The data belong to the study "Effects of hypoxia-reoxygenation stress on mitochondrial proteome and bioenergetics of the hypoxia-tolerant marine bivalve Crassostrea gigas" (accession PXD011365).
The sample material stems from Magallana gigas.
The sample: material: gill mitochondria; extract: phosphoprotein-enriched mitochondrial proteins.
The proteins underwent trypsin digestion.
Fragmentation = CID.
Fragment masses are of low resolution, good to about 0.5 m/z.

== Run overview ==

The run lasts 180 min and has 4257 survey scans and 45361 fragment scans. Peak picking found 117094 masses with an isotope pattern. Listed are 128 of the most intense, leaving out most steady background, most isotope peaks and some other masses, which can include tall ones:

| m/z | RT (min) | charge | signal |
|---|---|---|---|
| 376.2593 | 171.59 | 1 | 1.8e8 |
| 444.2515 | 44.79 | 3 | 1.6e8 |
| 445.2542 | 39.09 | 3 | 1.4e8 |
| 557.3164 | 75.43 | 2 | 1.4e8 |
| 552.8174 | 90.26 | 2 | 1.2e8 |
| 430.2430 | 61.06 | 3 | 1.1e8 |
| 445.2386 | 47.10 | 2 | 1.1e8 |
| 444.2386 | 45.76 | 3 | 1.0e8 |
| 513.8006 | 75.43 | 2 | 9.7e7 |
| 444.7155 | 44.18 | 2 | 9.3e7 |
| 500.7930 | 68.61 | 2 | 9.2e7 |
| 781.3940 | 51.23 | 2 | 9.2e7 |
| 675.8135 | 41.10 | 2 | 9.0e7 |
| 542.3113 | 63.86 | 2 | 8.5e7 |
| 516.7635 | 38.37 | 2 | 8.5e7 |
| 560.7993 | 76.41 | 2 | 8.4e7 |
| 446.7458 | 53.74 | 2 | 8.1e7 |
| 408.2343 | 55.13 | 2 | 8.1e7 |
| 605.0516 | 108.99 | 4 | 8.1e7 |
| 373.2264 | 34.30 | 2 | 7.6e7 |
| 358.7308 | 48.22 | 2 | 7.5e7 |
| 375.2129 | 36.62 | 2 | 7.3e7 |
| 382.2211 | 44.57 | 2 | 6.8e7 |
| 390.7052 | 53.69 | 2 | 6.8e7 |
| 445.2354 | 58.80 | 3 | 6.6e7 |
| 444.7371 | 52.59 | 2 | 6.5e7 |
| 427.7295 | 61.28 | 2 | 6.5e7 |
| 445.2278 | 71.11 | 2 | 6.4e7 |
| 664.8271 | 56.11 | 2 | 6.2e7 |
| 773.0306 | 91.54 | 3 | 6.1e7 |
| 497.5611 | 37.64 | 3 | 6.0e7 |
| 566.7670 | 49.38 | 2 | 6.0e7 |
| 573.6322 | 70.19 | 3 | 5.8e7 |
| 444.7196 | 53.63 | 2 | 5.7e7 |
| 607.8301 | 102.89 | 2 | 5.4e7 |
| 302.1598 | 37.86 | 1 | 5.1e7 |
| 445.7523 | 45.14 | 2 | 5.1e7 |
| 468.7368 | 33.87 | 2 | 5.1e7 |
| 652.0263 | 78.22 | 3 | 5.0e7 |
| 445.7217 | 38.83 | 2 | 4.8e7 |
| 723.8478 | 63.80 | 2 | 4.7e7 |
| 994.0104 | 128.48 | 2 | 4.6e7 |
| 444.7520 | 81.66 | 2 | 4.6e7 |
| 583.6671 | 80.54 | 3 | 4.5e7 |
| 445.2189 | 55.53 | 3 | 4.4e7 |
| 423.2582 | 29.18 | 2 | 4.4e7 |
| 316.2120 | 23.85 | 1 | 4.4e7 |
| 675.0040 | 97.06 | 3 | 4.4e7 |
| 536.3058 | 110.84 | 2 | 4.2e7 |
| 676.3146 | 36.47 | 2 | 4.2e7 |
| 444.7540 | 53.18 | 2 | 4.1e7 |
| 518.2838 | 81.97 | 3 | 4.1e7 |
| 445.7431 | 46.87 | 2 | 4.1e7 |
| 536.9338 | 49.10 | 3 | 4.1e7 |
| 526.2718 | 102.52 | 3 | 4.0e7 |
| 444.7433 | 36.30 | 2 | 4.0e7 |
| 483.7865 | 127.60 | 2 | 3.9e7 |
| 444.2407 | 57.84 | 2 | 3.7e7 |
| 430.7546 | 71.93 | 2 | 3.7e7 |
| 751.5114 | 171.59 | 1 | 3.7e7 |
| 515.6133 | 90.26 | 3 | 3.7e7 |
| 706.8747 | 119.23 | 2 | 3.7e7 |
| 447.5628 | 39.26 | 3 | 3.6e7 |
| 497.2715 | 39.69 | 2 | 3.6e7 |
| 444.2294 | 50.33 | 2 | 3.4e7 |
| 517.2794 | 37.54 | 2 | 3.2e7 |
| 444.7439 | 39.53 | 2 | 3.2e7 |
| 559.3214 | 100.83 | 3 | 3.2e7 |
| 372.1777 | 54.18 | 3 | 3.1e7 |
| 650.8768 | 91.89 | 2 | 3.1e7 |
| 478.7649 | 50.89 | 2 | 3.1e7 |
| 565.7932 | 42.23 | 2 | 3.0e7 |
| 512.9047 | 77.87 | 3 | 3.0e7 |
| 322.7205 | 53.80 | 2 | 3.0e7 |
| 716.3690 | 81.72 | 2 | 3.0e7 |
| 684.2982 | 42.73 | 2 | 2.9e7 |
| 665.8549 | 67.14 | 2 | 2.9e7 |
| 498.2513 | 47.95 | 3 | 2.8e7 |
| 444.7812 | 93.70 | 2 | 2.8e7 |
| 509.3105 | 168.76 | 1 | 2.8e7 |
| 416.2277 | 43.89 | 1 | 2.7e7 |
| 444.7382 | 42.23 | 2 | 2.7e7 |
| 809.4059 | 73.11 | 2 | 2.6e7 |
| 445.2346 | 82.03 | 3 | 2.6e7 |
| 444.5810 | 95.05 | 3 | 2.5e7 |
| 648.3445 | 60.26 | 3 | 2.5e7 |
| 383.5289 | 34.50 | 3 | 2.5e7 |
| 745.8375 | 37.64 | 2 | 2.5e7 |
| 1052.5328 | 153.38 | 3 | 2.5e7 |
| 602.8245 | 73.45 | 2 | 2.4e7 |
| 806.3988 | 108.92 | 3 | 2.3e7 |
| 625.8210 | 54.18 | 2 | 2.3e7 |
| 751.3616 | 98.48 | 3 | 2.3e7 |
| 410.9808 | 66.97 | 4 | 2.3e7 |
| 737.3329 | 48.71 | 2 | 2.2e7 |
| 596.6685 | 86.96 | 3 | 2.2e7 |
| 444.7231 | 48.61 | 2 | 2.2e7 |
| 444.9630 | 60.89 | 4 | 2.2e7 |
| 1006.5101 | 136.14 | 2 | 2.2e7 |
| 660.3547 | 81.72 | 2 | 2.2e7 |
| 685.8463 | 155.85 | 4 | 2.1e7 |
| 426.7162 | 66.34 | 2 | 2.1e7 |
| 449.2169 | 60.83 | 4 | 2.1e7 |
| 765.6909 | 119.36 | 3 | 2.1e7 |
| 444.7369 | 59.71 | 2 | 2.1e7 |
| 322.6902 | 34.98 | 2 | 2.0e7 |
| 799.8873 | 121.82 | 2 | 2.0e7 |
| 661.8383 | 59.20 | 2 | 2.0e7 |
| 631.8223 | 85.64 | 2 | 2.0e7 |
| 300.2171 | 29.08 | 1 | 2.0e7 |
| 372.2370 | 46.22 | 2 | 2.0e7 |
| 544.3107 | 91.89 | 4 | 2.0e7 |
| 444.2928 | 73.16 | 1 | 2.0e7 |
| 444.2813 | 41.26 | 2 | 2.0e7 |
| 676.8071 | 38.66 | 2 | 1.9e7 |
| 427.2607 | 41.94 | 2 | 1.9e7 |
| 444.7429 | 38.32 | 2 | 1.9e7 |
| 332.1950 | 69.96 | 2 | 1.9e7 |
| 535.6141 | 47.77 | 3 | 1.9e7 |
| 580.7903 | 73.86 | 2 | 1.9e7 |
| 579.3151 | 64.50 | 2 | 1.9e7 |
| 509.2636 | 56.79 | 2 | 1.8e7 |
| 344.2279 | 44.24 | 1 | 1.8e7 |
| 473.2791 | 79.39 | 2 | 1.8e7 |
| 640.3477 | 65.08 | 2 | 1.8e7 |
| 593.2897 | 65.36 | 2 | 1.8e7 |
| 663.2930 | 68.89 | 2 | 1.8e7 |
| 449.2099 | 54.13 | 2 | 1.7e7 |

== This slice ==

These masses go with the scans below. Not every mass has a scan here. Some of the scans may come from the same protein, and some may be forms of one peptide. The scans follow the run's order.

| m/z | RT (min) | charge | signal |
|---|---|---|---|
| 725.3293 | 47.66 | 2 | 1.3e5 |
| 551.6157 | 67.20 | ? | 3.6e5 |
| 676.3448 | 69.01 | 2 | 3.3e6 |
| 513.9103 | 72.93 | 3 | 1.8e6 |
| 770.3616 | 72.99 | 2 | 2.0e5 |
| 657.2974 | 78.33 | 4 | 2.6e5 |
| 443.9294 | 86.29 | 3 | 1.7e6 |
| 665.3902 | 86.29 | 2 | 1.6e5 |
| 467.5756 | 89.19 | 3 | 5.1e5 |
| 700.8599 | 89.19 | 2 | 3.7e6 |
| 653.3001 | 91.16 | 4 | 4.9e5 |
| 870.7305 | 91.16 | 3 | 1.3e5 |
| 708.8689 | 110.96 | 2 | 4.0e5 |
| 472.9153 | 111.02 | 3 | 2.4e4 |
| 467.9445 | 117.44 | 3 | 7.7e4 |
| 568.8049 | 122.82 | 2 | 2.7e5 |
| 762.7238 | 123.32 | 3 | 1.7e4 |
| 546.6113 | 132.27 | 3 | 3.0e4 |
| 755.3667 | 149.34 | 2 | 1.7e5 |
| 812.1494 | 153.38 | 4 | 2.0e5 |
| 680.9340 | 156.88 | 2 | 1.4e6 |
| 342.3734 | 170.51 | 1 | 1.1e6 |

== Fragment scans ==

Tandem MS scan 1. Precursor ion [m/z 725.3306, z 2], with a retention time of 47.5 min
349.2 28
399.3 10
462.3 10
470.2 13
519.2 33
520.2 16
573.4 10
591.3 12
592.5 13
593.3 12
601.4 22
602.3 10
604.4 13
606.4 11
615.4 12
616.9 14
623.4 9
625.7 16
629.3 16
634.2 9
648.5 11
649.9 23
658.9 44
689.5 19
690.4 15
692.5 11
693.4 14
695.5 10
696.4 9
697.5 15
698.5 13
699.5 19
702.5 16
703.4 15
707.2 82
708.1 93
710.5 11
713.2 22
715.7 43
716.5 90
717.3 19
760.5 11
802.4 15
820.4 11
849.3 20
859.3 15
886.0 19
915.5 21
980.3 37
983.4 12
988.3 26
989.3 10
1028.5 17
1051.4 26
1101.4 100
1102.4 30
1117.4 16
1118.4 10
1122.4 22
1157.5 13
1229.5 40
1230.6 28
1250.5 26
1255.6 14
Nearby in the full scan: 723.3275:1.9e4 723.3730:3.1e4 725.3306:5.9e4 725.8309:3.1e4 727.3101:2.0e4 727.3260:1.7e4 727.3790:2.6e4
Peak annotations: 349.2 y3 | 462.3 y4 | 591.3 y5 | 849.3 y7 | 980.3 y8 | 1051.4 y9 | 1122.4 y10 | 1250.5 y11 | 399.3 b4 | 470.2 b5 | 601.4 b6 | 859.3 b8 | 988.3 b9 | 1101.4 b10 | 1229.5 b11 | 658.9 b12++ | 713.2 b7-NH3 | 716.5 parent-H2O++ | 602.3 b6 isotope | 989.3 b9 isotope | 1102.4 b10 isotope | 1230.6 b11 isotope
Suggested sequence: AQQAAMEEELKSD
Est. probability: 99%
From: Uncharacterized protein (CGI_10000031, K1P8X5, Magallana gigas)

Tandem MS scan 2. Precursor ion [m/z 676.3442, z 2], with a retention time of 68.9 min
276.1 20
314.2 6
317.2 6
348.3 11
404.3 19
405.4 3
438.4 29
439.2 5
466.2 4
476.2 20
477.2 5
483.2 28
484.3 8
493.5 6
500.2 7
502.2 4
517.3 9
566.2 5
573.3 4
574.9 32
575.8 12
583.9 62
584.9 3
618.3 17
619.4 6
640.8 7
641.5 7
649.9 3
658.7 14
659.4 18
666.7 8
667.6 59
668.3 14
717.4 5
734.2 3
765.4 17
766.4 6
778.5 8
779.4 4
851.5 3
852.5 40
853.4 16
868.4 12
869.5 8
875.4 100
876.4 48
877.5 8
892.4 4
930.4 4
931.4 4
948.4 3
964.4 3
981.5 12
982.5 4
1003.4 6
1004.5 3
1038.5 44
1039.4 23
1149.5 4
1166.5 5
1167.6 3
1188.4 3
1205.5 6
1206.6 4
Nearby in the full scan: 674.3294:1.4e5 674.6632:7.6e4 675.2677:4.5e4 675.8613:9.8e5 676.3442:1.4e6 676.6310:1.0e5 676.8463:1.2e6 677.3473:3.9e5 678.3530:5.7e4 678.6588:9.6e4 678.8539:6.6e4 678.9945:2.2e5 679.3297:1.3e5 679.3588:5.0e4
Peak annotations: 317.2 y3 | 404.3 y4 | 517.3 y5 | 618.3 y6 | 765.4 y7 | 852.5 y8 | 981.5 y9 | 1038.5 y10 | 1166.5 y11 | 583.9 y11++ | 640.8 y12++ | 314.2 b3 | 500.2 b5 | 734.2 b7 | 948.4 b9 | 1205.5 b12 | 964.4 y9-NH3 | 1149.5 y11-NH3 | 574.9 y11-H2O++ | 483.2 b5-NH3 | 717.4 b7-NH3 | 930.4 b9-H2O | 931.4 b9-NH3 | 667.6 parent-H2O++ | 668.3 parent-NH3++ | 405.4 y4 isotope | 484.3 b5-NH3 isotope | 619.4 y6 isotope | 766.4 y7 isotope | 853.4 y8 isotope | 982.5 y9 isotope | 1039.4 y10 isotope | 1167.6 y11 isotope | 1206.6 b12 isotope
Suggested sequence: ANQGESFTISGIK
Est. probability: 99%
From: LRAT domain-containing protein (A0A8W8NW02, Magallana gigas)

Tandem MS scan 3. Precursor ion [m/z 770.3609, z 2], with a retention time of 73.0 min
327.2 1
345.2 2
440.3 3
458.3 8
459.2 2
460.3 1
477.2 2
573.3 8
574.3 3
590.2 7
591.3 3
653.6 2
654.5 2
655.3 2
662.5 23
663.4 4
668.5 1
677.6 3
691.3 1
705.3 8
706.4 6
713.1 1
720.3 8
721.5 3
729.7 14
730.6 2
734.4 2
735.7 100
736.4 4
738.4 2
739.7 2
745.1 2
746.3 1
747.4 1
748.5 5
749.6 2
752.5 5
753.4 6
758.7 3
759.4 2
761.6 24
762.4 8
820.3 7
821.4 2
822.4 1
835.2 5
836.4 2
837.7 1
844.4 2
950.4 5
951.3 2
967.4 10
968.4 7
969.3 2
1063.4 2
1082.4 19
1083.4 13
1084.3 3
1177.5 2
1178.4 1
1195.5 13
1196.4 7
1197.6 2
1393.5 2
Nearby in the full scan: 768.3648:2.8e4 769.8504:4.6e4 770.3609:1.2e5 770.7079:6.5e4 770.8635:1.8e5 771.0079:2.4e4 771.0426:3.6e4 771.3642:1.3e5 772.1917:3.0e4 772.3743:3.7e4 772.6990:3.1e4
Peak annotations: 477.2 y4 | 590.2 y5 | 705.3 y6 | 820.3 y7 | 967.4 y8 | 1082.4 y9 | 1195.5 y10 | 662.5 y11++ | 458.3 b4 | 720.3 b6 | 835.2 b7 | 440.3 b4-H2O | 761.6 parent-H2O++ | 591.3 y5 isotope | 821.4 y7 isotope | 836.4 b7 isotope | 968.4 y8 isotope | 1083.4 y9 isotope | 1196.4 y10 isotope
Suggested sequence: TDKLDFDDLNSEK
Est. probability: 99%
From: Retinol dehydrogenase 13 (A0A8W8I872, Magallana gigas)

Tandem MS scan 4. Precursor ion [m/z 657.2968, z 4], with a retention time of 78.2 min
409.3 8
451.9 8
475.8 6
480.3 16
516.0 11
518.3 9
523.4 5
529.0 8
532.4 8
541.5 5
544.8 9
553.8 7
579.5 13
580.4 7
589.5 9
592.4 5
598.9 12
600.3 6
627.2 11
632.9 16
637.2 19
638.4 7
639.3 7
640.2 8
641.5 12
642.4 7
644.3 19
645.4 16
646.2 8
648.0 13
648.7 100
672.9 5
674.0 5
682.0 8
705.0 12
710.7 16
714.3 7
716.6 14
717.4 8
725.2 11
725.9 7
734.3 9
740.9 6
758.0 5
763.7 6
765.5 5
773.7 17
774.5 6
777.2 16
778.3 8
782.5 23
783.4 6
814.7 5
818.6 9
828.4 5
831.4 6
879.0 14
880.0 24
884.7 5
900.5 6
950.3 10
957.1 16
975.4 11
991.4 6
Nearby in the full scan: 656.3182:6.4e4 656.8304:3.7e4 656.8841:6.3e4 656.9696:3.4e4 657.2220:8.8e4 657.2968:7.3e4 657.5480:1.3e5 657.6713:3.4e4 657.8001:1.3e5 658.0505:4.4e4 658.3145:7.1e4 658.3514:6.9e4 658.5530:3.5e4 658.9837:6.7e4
Peak annotations: 409.3 y3 | 480.3 y4 | 627.2 y5 | 714.3 y6 | 828.4 y7 | 991.4 y8 | 682.0 y11++ | 725.2 y12++ | 782.5 y13++ | 950.3 b8 | 589.5 b10++ | 632.9 b11++ | 818.6 b14++ | 957.1 b16++
Suggested sequence: TDKLDFDDLNSEKNYNSM[Oxidation]AAYR
Est. probability: 99%
From: Retinol dehydrogenase 13 (A0A8W8I872, Magallana gigas)

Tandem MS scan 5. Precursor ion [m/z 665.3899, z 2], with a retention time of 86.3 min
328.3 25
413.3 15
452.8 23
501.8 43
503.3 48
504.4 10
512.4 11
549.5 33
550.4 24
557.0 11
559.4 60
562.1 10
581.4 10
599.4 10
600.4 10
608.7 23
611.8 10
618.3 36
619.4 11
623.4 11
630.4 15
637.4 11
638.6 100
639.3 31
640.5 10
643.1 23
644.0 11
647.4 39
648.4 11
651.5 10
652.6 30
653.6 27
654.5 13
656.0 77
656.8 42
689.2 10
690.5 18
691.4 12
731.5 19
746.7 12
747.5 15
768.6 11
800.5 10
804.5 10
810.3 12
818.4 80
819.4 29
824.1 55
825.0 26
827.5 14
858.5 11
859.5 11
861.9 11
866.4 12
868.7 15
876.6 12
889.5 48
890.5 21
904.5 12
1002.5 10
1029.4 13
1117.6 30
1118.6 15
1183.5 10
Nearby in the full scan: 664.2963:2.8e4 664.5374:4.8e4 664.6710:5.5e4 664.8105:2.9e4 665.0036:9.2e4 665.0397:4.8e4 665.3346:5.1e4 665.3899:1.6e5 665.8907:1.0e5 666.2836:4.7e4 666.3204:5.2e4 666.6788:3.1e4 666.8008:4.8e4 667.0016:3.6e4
Peak annotations: 503.3 y4 | 618.3 y5 | 731.5 y6 | 818.4 y7 | 889.5 y8 | 1002.5 y9 | 501.8 y9++ | 1117.6 y10 | 559.4 y10++ | 328.3 b3 | 512.4 b5 | 599.4 b6 | 827.5 b8 | 800.5 y7-H2O | 413.3 a4 | 656.0 parent-H2O++ | 504.4 y4 isotope | 619.4 y5 isotope | 819.4 y7 isotope | 890.5 y8 isotope | 1118.6 y10 isotope
Suggested sequence: IVDLASLDSIRK
Est. probability: 99%
From: Retinol dehydrogenase 13 (A0A8W8I872, Magallana gigas)

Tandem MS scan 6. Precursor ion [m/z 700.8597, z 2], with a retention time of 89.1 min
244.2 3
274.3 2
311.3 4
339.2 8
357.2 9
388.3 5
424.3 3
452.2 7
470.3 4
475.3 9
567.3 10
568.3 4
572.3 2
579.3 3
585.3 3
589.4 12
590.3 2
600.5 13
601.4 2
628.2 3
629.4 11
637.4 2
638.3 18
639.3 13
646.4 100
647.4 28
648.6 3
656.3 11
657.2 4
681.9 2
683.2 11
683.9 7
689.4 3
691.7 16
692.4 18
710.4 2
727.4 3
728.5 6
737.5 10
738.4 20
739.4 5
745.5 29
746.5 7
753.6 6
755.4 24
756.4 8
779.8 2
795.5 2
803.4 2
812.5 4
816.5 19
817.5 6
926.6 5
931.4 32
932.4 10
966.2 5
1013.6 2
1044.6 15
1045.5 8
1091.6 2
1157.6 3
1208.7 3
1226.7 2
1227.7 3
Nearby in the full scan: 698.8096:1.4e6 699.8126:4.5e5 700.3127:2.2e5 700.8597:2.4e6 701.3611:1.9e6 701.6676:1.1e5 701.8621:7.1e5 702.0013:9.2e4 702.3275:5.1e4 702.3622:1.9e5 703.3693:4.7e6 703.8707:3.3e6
Peak annotations: 274.3 y2 | 388.3 y3 | 475.3 y4 | 589.4 y5 | 646.4 y6 | 745.5 y7 | 816.5 y8 | 931.4 y9 | 1044.6 y10 | 1157.6 y11 | 579.3 y11++ | 244.2 b2 | 357.2 b3 | 470.3 b4 | 585.3 b5 | 656.3 b6 | 755.4 b7 | 812.5 b8 | 926.6 b9 | 1013.6 b10 | 1226.7 b12 | 572.3 y5-NH3 | 629.4 y6-NH3 | 728.5 y7-NH3 | 339.2 b3-H2O | 452.2 b4-H2O | 567.3 b5-H2O | 638.3 b6-H2O | 737.5 b7-H2O | 738.4 b7-NH3 | 795.5 b8-NH3 | 1208.7 b12-H2O | 691.7 parent-H2O++ | 590.3 y5 isotope | 647.4 y6 isotope | 657.2 b6 isotope | 739.4 b7-NH3 isotope | 746.5 y7 isotope | 756.4 b7 isotope | 817.5 y8 isotope | 932.4 y9 isotope | 1045.5 y10 isotope
Suggested sequence: ENILDAVGNSNVR
Est. probability: 99%
From: LRAT domain-containing protein (A0A8W8NW02, Magallana gigas)

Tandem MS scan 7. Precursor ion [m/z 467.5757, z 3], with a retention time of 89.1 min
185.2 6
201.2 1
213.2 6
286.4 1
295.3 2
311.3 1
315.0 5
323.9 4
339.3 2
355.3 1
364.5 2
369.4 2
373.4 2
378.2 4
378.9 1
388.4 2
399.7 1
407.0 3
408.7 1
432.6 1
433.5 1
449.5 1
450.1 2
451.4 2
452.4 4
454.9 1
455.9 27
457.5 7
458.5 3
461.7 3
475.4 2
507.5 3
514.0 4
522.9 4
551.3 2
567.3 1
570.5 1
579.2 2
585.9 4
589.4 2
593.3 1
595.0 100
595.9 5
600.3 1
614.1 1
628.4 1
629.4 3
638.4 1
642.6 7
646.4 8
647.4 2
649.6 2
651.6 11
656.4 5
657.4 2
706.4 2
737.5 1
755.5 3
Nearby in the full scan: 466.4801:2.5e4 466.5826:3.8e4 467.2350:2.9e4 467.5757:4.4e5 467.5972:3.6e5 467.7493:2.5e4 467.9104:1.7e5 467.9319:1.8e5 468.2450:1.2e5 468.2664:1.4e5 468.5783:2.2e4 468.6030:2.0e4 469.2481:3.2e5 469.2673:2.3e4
Same neutral mass as scan 6, at another charge and at about the same time. The peaks in common include that scan's b6, b7, y4, y5 and y6.
Peak annotations: 475.4 y4 | 589.4 y5 | 646.4 y6 | 323.9 y6++ | 373.4 y7++ | 522.9 y10++ | 656.4 b6 | 755.5 b7 | 378.2 b7++ | 407.0 b8++ | 339.3 b3-H2O | 452.4 b4-H2O | 647.4 y6 isotope | 657.4 b6 isotope
Suggested sequence: ENILDAVGNSNVR
Est. probability: 99%
From: LRAT domain-containing protein (A0A8W8NW02, Magallana gigas)

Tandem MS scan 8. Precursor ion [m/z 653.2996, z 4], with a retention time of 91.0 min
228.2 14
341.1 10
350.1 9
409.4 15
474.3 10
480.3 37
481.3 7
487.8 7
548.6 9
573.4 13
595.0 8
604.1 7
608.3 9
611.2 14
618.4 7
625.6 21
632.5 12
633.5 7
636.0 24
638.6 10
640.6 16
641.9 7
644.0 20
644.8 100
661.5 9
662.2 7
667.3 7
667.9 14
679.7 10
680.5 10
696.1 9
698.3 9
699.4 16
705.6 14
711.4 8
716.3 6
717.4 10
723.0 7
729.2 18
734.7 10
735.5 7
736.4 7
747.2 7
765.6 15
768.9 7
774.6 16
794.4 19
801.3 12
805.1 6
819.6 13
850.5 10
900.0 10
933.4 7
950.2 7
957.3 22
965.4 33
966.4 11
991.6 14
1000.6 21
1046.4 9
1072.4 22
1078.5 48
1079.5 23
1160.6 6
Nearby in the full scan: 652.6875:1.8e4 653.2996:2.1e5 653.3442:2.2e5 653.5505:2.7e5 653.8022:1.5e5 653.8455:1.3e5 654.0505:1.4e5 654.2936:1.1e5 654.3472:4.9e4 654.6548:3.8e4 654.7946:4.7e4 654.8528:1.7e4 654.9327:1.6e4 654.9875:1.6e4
Relative to scan 4, the neutral mass is about 15.99 Da lighter. Shared peaks include that scan's b16++, y3 and y4. Shifted by that mass, divided by the ion's charge: that scan's y5 to 611.2, y6 to 698.3, y12++ to 717.4, y13++ to 774.6.
Peak annotations: 409.4 y3 | 480.3 y4 | 611.2 y5 | 698.3 y6 | 717.4 y12++ | 774.6 y13++ | 573.4 b5 | 900.0 b15++ | 957.3 b16++ | 638.6 b16+++ | 1000.6 b17++ | 794.4 y7-H2O | 1072.4 y9-NH3 | 933.4 b8-NH3 | 1046.4 b9-NH3 | 1160.6 b10-NH3 | 991.6 b17-H2O++ | 481.3 y4 isotope
Suggested sequence: TDKLDFDDLNSEKNYNSMAAYR
Est. probability: 99%
From: Retinol dehydrogenase 13 (A0A8W8I872, Magallana gigas)

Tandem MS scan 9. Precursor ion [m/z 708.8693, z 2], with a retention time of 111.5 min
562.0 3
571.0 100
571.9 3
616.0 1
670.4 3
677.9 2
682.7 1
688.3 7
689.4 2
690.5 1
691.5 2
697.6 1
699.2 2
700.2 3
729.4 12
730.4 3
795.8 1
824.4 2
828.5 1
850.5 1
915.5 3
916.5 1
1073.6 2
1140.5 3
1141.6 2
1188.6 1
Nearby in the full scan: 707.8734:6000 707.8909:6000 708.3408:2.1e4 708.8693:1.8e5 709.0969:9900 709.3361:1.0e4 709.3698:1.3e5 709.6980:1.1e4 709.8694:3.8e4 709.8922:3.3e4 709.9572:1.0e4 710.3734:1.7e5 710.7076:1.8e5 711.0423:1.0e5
Peak annotations: 729.4 y5 | 1140.5 y9 | 571.0 y9++ | 688.3 b6 | 670.4 b6-H2O | 689.4 b6 isotope | 730.4 y5 isotope | 1141.6 y9 isotope
Suggested sequence: YLPQSVPFYFR
Est. probability: 90%
From: Retinol dehydrogenase 13 (A0A8W8I872, Magallana gigas)

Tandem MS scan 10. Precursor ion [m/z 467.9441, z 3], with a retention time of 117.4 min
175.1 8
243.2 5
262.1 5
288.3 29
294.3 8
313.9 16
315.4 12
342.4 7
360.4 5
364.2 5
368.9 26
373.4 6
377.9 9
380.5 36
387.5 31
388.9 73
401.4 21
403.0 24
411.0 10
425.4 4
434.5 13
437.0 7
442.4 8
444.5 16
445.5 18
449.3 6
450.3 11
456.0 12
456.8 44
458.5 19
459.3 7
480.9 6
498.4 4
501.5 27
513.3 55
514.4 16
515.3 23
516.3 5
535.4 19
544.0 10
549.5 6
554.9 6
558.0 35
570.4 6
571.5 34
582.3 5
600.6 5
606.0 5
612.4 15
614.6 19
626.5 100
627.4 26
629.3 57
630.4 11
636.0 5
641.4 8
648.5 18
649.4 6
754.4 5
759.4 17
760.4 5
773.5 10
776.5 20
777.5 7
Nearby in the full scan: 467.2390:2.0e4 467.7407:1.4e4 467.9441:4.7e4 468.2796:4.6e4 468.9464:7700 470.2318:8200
Peak annotations: 175.1 y1 | 288.3 y2 | 401.4 y3 | 515.3 y4 | 629.3 y5 | 776.5 y6 | 388.9 y6++ | 445.5 y7++ | 480.9 y8++ | 442.4 b4 | 513.3 b5 | 626.5 b6 | 313.9 b6++ | 773.5 b7 | 387.5 b7++ | 444.5 b8++ | 501.5 b9++ | 558.0 b10++ | 614.6 b11++ | 498.4 y4-NH3 | 612.4 y5-NH3 | 759.4 y6-NH3 | 315.4 y5++ or a3 | 514.4 b5 isotope | 516.3 y4 isotope | 627.4 b6 isotope | 630.4 y5 isotope | 760.4 y6-NH3 isotope | 777.5 y6 isotope
Suggested sequence: KDVVAIFNNLLR
Est. probability: 99%
From: Calcium-binding protein 39 (A0A8W8IU11, Magallana gigas)

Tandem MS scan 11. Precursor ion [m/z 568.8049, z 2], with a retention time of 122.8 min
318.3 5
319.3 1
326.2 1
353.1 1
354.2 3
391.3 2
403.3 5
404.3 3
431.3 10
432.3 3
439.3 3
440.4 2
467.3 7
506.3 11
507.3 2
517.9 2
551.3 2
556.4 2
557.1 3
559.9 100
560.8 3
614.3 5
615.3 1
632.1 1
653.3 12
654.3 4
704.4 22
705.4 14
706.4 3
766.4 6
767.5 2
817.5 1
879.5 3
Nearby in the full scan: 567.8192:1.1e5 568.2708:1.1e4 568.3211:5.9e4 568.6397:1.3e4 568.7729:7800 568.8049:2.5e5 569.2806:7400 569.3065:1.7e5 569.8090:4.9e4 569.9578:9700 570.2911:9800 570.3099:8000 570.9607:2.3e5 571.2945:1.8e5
Peak annotations: 506.3 y4 | 653.3 y5 | 766.4 y6 | 879.5 y7 | 431.3 y7-H2O++ | 354.2 b3-NH3 | 467.3 b4-NH3 | 614.3 b5-NH3 | 559.9 parent-H2O++ | 507.3 y4 isotope | 615.3 b5-NH3 isotope | 654.3 y5 isotope | 767.5 y6 isotope
Suggested sequence: QEILFDLMK
Est. probability: 99%
From: Calcium-binding protein 39 (A0A8W8IU11, Magallana gigas)

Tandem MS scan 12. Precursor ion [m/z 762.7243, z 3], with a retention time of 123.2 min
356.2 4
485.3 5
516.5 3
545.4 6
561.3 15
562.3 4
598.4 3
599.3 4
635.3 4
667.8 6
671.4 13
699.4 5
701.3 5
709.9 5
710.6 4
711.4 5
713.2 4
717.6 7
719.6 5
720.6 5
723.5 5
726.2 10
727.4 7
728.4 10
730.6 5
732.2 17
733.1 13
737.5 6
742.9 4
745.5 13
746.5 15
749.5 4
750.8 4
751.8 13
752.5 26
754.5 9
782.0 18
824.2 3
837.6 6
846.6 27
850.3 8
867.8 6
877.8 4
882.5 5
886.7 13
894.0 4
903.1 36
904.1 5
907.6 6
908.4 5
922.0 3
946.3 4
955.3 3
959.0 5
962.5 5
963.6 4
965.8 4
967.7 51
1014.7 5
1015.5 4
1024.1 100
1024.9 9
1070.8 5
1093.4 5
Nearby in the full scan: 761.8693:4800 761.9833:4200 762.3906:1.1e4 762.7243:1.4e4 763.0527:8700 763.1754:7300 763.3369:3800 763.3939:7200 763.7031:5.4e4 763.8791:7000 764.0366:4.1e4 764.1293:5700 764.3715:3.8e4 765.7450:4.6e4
Peak annotations: no assignments
Suggested sequence: unassigned

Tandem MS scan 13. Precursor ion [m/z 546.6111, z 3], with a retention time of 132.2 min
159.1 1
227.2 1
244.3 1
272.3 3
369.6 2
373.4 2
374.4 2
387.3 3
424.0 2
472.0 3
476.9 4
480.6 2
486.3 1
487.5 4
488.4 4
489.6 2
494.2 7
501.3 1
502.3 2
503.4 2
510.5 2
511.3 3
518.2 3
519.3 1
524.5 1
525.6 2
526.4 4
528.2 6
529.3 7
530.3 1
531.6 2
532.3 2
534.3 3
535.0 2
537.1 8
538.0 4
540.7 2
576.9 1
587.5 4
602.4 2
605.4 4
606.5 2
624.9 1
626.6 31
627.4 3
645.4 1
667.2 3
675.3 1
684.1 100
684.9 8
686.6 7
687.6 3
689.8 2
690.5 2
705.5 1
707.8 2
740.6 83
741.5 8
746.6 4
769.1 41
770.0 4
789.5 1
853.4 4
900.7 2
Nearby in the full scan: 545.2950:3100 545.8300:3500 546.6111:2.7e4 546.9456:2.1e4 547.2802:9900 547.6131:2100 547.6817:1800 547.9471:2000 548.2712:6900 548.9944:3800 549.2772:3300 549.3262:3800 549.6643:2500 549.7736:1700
Peak annotations: 487.5 y4 | 602.4 y5 | 424.0 y7++ | 626.6 y10++ | 684.1 y11++ | 740.6 y12++ | 769.1 y13++ | 272.3 b3 | 387.3 b4 | 534.3 b5 | 746.6 b13++
Suggested sequence: TGLDFEEMLDIARK
Est. probability: 50%
Close rivals: TGIDFEEMLDIARK 50%
Leucine and isoleucine cannot be told apart here.
From: Retinol dehydrogenase 13 (A0A8W8I872, Magallana gigas)

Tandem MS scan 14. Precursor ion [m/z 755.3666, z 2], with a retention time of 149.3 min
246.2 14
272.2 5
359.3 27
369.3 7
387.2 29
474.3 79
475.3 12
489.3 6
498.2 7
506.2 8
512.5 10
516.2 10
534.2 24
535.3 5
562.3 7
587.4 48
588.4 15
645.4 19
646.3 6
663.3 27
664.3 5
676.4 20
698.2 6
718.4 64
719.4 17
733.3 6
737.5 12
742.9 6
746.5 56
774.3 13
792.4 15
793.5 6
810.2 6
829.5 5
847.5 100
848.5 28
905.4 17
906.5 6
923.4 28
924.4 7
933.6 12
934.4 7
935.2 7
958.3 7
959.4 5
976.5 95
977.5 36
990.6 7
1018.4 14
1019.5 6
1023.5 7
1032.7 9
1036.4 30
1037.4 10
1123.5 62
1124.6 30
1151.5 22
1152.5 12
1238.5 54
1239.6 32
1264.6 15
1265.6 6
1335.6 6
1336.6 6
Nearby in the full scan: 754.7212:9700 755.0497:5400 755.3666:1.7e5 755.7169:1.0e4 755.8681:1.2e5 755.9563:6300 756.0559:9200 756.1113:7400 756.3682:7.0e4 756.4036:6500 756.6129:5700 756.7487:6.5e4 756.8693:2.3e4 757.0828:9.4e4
Peak annotations: 246.2 y2 | 359.3 y3 | 474.3 y4 | 587.4 y5 | 718.4 y6 | 847.5 y7 | 976.5 y8 | 1123.5 y9 | 562.3 y9++ | 1238.5 y10 | 676.4 y11++ | 272.2 b3 | 387.2 b4 | 534.2 b5 | 663.3 b6 | 792.4 b7 | 923.4 b8 | 1036.4 b9 | 1151.5 b10 | 1264.6 b11 | 1335.6 b12 | 829.5 y7-H2O | 369.3 b4-H2O | 516.2 b5-H2O | 645.4 b6-H2O | 774.3 b7-H2O | 905.4 b8-H2O | 1018.4 b9-H2O | 506.2 a5 | 746.5 parent-H2O++ | 475.3 y4 isotope | 535.3 b5 isotope | 588.4 y5 isotope | 646.3 b6-H2O isotope | 664.3 b6 isotope | 719.4 y6 isotope | 793.5 b7 isotope | 848.5 y7 isotope | 906.5 b8-H2O isotope | 924.4 b8 isotope | 977.5 y8 isotope | 1037.4 b9 isotope | 1124.6 y9 isotope | 1152.5 b10 isotope | 1239.6 y10 isotope | 1265.6 b11 isotope
Suggested sequence: TGLDFEEMLDIAR
Est. probability: 50%
Close rivals: TGIDFEEMLDIAR 50%
Leucine and isoleucine cannot be told apart here.
From: Retinol dehydrogenase 13 (A0A8W8I872, Magallana gigas)

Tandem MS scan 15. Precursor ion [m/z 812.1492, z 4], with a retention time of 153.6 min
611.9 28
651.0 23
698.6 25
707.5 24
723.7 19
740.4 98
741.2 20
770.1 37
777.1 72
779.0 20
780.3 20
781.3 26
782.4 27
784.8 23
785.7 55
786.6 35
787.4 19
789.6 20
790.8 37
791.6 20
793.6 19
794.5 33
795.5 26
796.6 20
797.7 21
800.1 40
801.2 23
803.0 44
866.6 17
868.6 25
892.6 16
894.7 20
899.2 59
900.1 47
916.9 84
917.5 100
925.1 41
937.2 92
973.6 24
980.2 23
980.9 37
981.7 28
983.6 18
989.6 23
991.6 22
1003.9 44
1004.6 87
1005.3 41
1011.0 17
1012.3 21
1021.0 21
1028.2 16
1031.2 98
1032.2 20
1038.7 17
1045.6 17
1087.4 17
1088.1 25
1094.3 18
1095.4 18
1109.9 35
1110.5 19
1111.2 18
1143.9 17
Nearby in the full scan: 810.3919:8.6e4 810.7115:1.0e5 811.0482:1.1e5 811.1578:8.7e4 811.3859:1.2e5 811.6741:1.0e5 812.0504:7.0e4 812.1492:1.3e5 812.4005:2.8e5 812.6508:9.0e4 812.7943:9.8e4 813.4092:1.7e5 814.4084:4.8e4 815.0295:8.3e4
Peak annotations: 782.4 y7 | 1110.5 y10 | 868.6 y15++ | 916.9 y16++ | 973.6 y17++ | 1031.2 y18++ | 651.0 b12++ | 707.5 b13++
Suggested sequence: SHDNTSYGPLIDLPDFSYLDGRPAPLTQR
Est. probability: 90%
From: Large ribosomal subunit protein mL52 (A0A8W8K9H4, Magallana gigas)

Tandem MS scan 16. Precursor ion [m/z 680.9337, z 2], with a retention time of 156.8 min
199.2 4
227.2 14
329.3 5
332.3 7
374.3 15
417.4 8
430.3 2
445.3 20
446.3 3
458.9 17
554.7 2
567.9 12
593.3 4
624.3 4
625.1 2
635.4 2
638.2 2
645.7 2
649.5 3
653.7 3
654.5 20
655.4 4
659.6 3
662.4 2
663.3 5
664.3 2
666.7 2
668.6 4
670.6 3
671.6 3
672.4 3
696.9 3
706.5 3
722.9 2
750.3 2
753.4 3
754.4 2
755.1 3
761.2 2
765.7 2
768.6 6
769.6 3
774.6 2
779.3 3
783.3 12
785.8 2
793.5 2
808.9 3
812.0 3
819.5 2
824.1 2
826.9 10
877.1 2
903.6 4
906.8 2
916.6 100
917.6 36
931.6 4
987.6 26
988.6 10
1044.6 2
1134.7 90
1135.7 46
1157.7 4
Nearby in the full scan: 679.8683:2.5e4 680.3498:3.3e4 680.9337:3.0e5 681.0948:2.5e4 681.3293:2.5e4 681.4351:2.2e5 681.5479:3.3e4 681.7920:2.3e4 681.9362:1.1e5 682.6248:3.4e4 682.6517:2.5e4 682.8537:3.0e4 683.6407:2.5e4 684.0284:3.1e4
Peak annotations: 430.3 y4 | 593.3 y5 | 706.5 y6 | 819.5 y7 | 916.6 y8 | 458.9 y8++ | 987.6 y9 | 1134.7 y10 | 567.9 y10++ | 624.3 y11++ | 227.2 b2 | 374.3 b3 | 445.3 b4 | 655.4 b6 | 768.6 b7 | 931.6 b8 | 1044.6 b9 | 1157.7 b10 | 199.2 a2 | 903.6 a8 | 446.3 b4 isotope | 769.6 b7 isotope | 917.6 y8 isotope | 988.6 y9 isotope | 1135.7 y10 isotope
Suggested sequence: ILFAPIIYIIGK
Est. probability: 99%
From: Retinol dehydrogenase 13 (A0A8W8I872, Magallana gigas)

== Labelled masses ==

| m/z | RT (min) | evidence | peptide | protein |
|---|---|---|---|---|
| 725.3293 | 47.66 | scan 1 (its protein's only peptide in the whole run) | AQQAAMEEELKSD | Uncharacterized protein (K1P8X5) (rests on one peptide) |
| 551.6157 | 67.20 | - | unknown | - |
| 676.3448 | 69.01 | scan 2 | ANQGESFTISGIK | LRAT domain-containing protein (A0A8W8NW02) |
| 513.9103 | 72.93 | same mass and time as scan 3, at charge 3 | TDKLDFDDLNSEK | Retinol dehydrogenase 13 (A0A8W8I872) |
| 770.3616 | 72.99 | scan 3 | TDKLDFDDLNSEK | Retinol dehydrogenase 13 (A0A8W8I872) |
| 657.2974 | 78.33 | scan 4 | TDKLDFDDLNSEKNYNSM[Oxidation]AAYR | Retinol dehydrogenase 13 (A0A8W8I872) |
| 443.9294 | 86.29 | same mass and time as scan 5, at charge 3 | IVDLASLDSIRK | Retinol dehydrogenase 13 (A0A8W8I872) |
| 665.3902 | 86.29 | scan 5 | IVDLASLDSIRK | Retinol dehydrogenase 13 (A0A8W8I872) |
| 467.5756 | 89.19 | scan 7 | ENILDAVGNSNVR | LRAT domain-containing protein (A0A8W8NW02) |
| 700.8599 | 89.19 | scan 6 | ENILDAVGNSNVR | LRAT domain-containing protein (A0A8W8NW02) |
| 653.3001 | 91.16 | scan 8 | TDKLDFDDLNSEKNYNSMAAYR | Retinol dehydrogenase 13 (A0A8W8I872) |
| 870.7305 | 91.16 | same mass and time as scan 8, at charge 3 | TDKLDFDDLNSEKNYNSMAAYR | Retinol dehydrogenase 13 (A0A8W8I872) |
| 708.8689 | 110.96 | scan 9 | YLPQSVPFYFR | Retinol dehydrogenase 13 (A0A8W8I872) |
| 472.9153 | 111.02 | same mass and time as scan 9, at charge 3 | YLPQSVPFYFR | Retinol dehydrogenase 13 (A0A8W8I872) |
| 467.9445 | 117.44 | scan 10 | KDVVAIFNNLLR | Calcium-binding protein 39 (A0A8W8IU11) |
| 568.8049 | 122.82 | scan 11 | QEILFDLMK | Calcium-binding protein 39 (A0A8W8IU11) |
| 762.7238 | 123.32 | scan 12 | unknown | - |
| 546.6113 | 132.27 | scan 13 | TGLDFEEMLDIARK (I or L uncertain) | Retinol dehydrogenase 13 (A0A8W8I872) |
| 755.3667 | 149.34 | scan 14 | TGLDFEEMLDIAR (I or L uncertain) | Retinol dehydrogenase 13 (A0A8W8I872) |
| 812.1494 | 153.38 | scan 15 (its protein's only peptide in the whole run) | SHDNTSYGPLIDLPDFSYLDGRPAPLTQR | Large ribosomal subunit protein mL52 (A0A8W8K9H4) (rests on one peptide) |
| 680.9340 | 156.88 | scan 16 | ILFAPIIYIIGK | Retinol dehydrogenase 13 (A0A8W8I872) |
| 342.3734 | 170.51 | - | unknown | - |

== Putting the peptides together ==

- Scans 2, 6 and 7: 2 peptides of LRAT domain-containing protein (A0A8W8NW02, Magallana gigas). These scans cover residues 74-86 and 95-107 of its 117 residues.
- Scans 3, 4, 5, 8, 9, 13, 14 and 16: 7 peptides of Retinol dehydrogenase 13 (A0A8W8I872, Magallana gigas). These scans cover residues 2-15, 107-118, 192-213 and 252-274 of its 333 residues.
- Scans 10 and 11: 2 peptides of Calcium-binding protein 39 (A0A8W8IU11, Magallana gigas). These scans cover residues 95-106 and 123-131 of its 340 residues.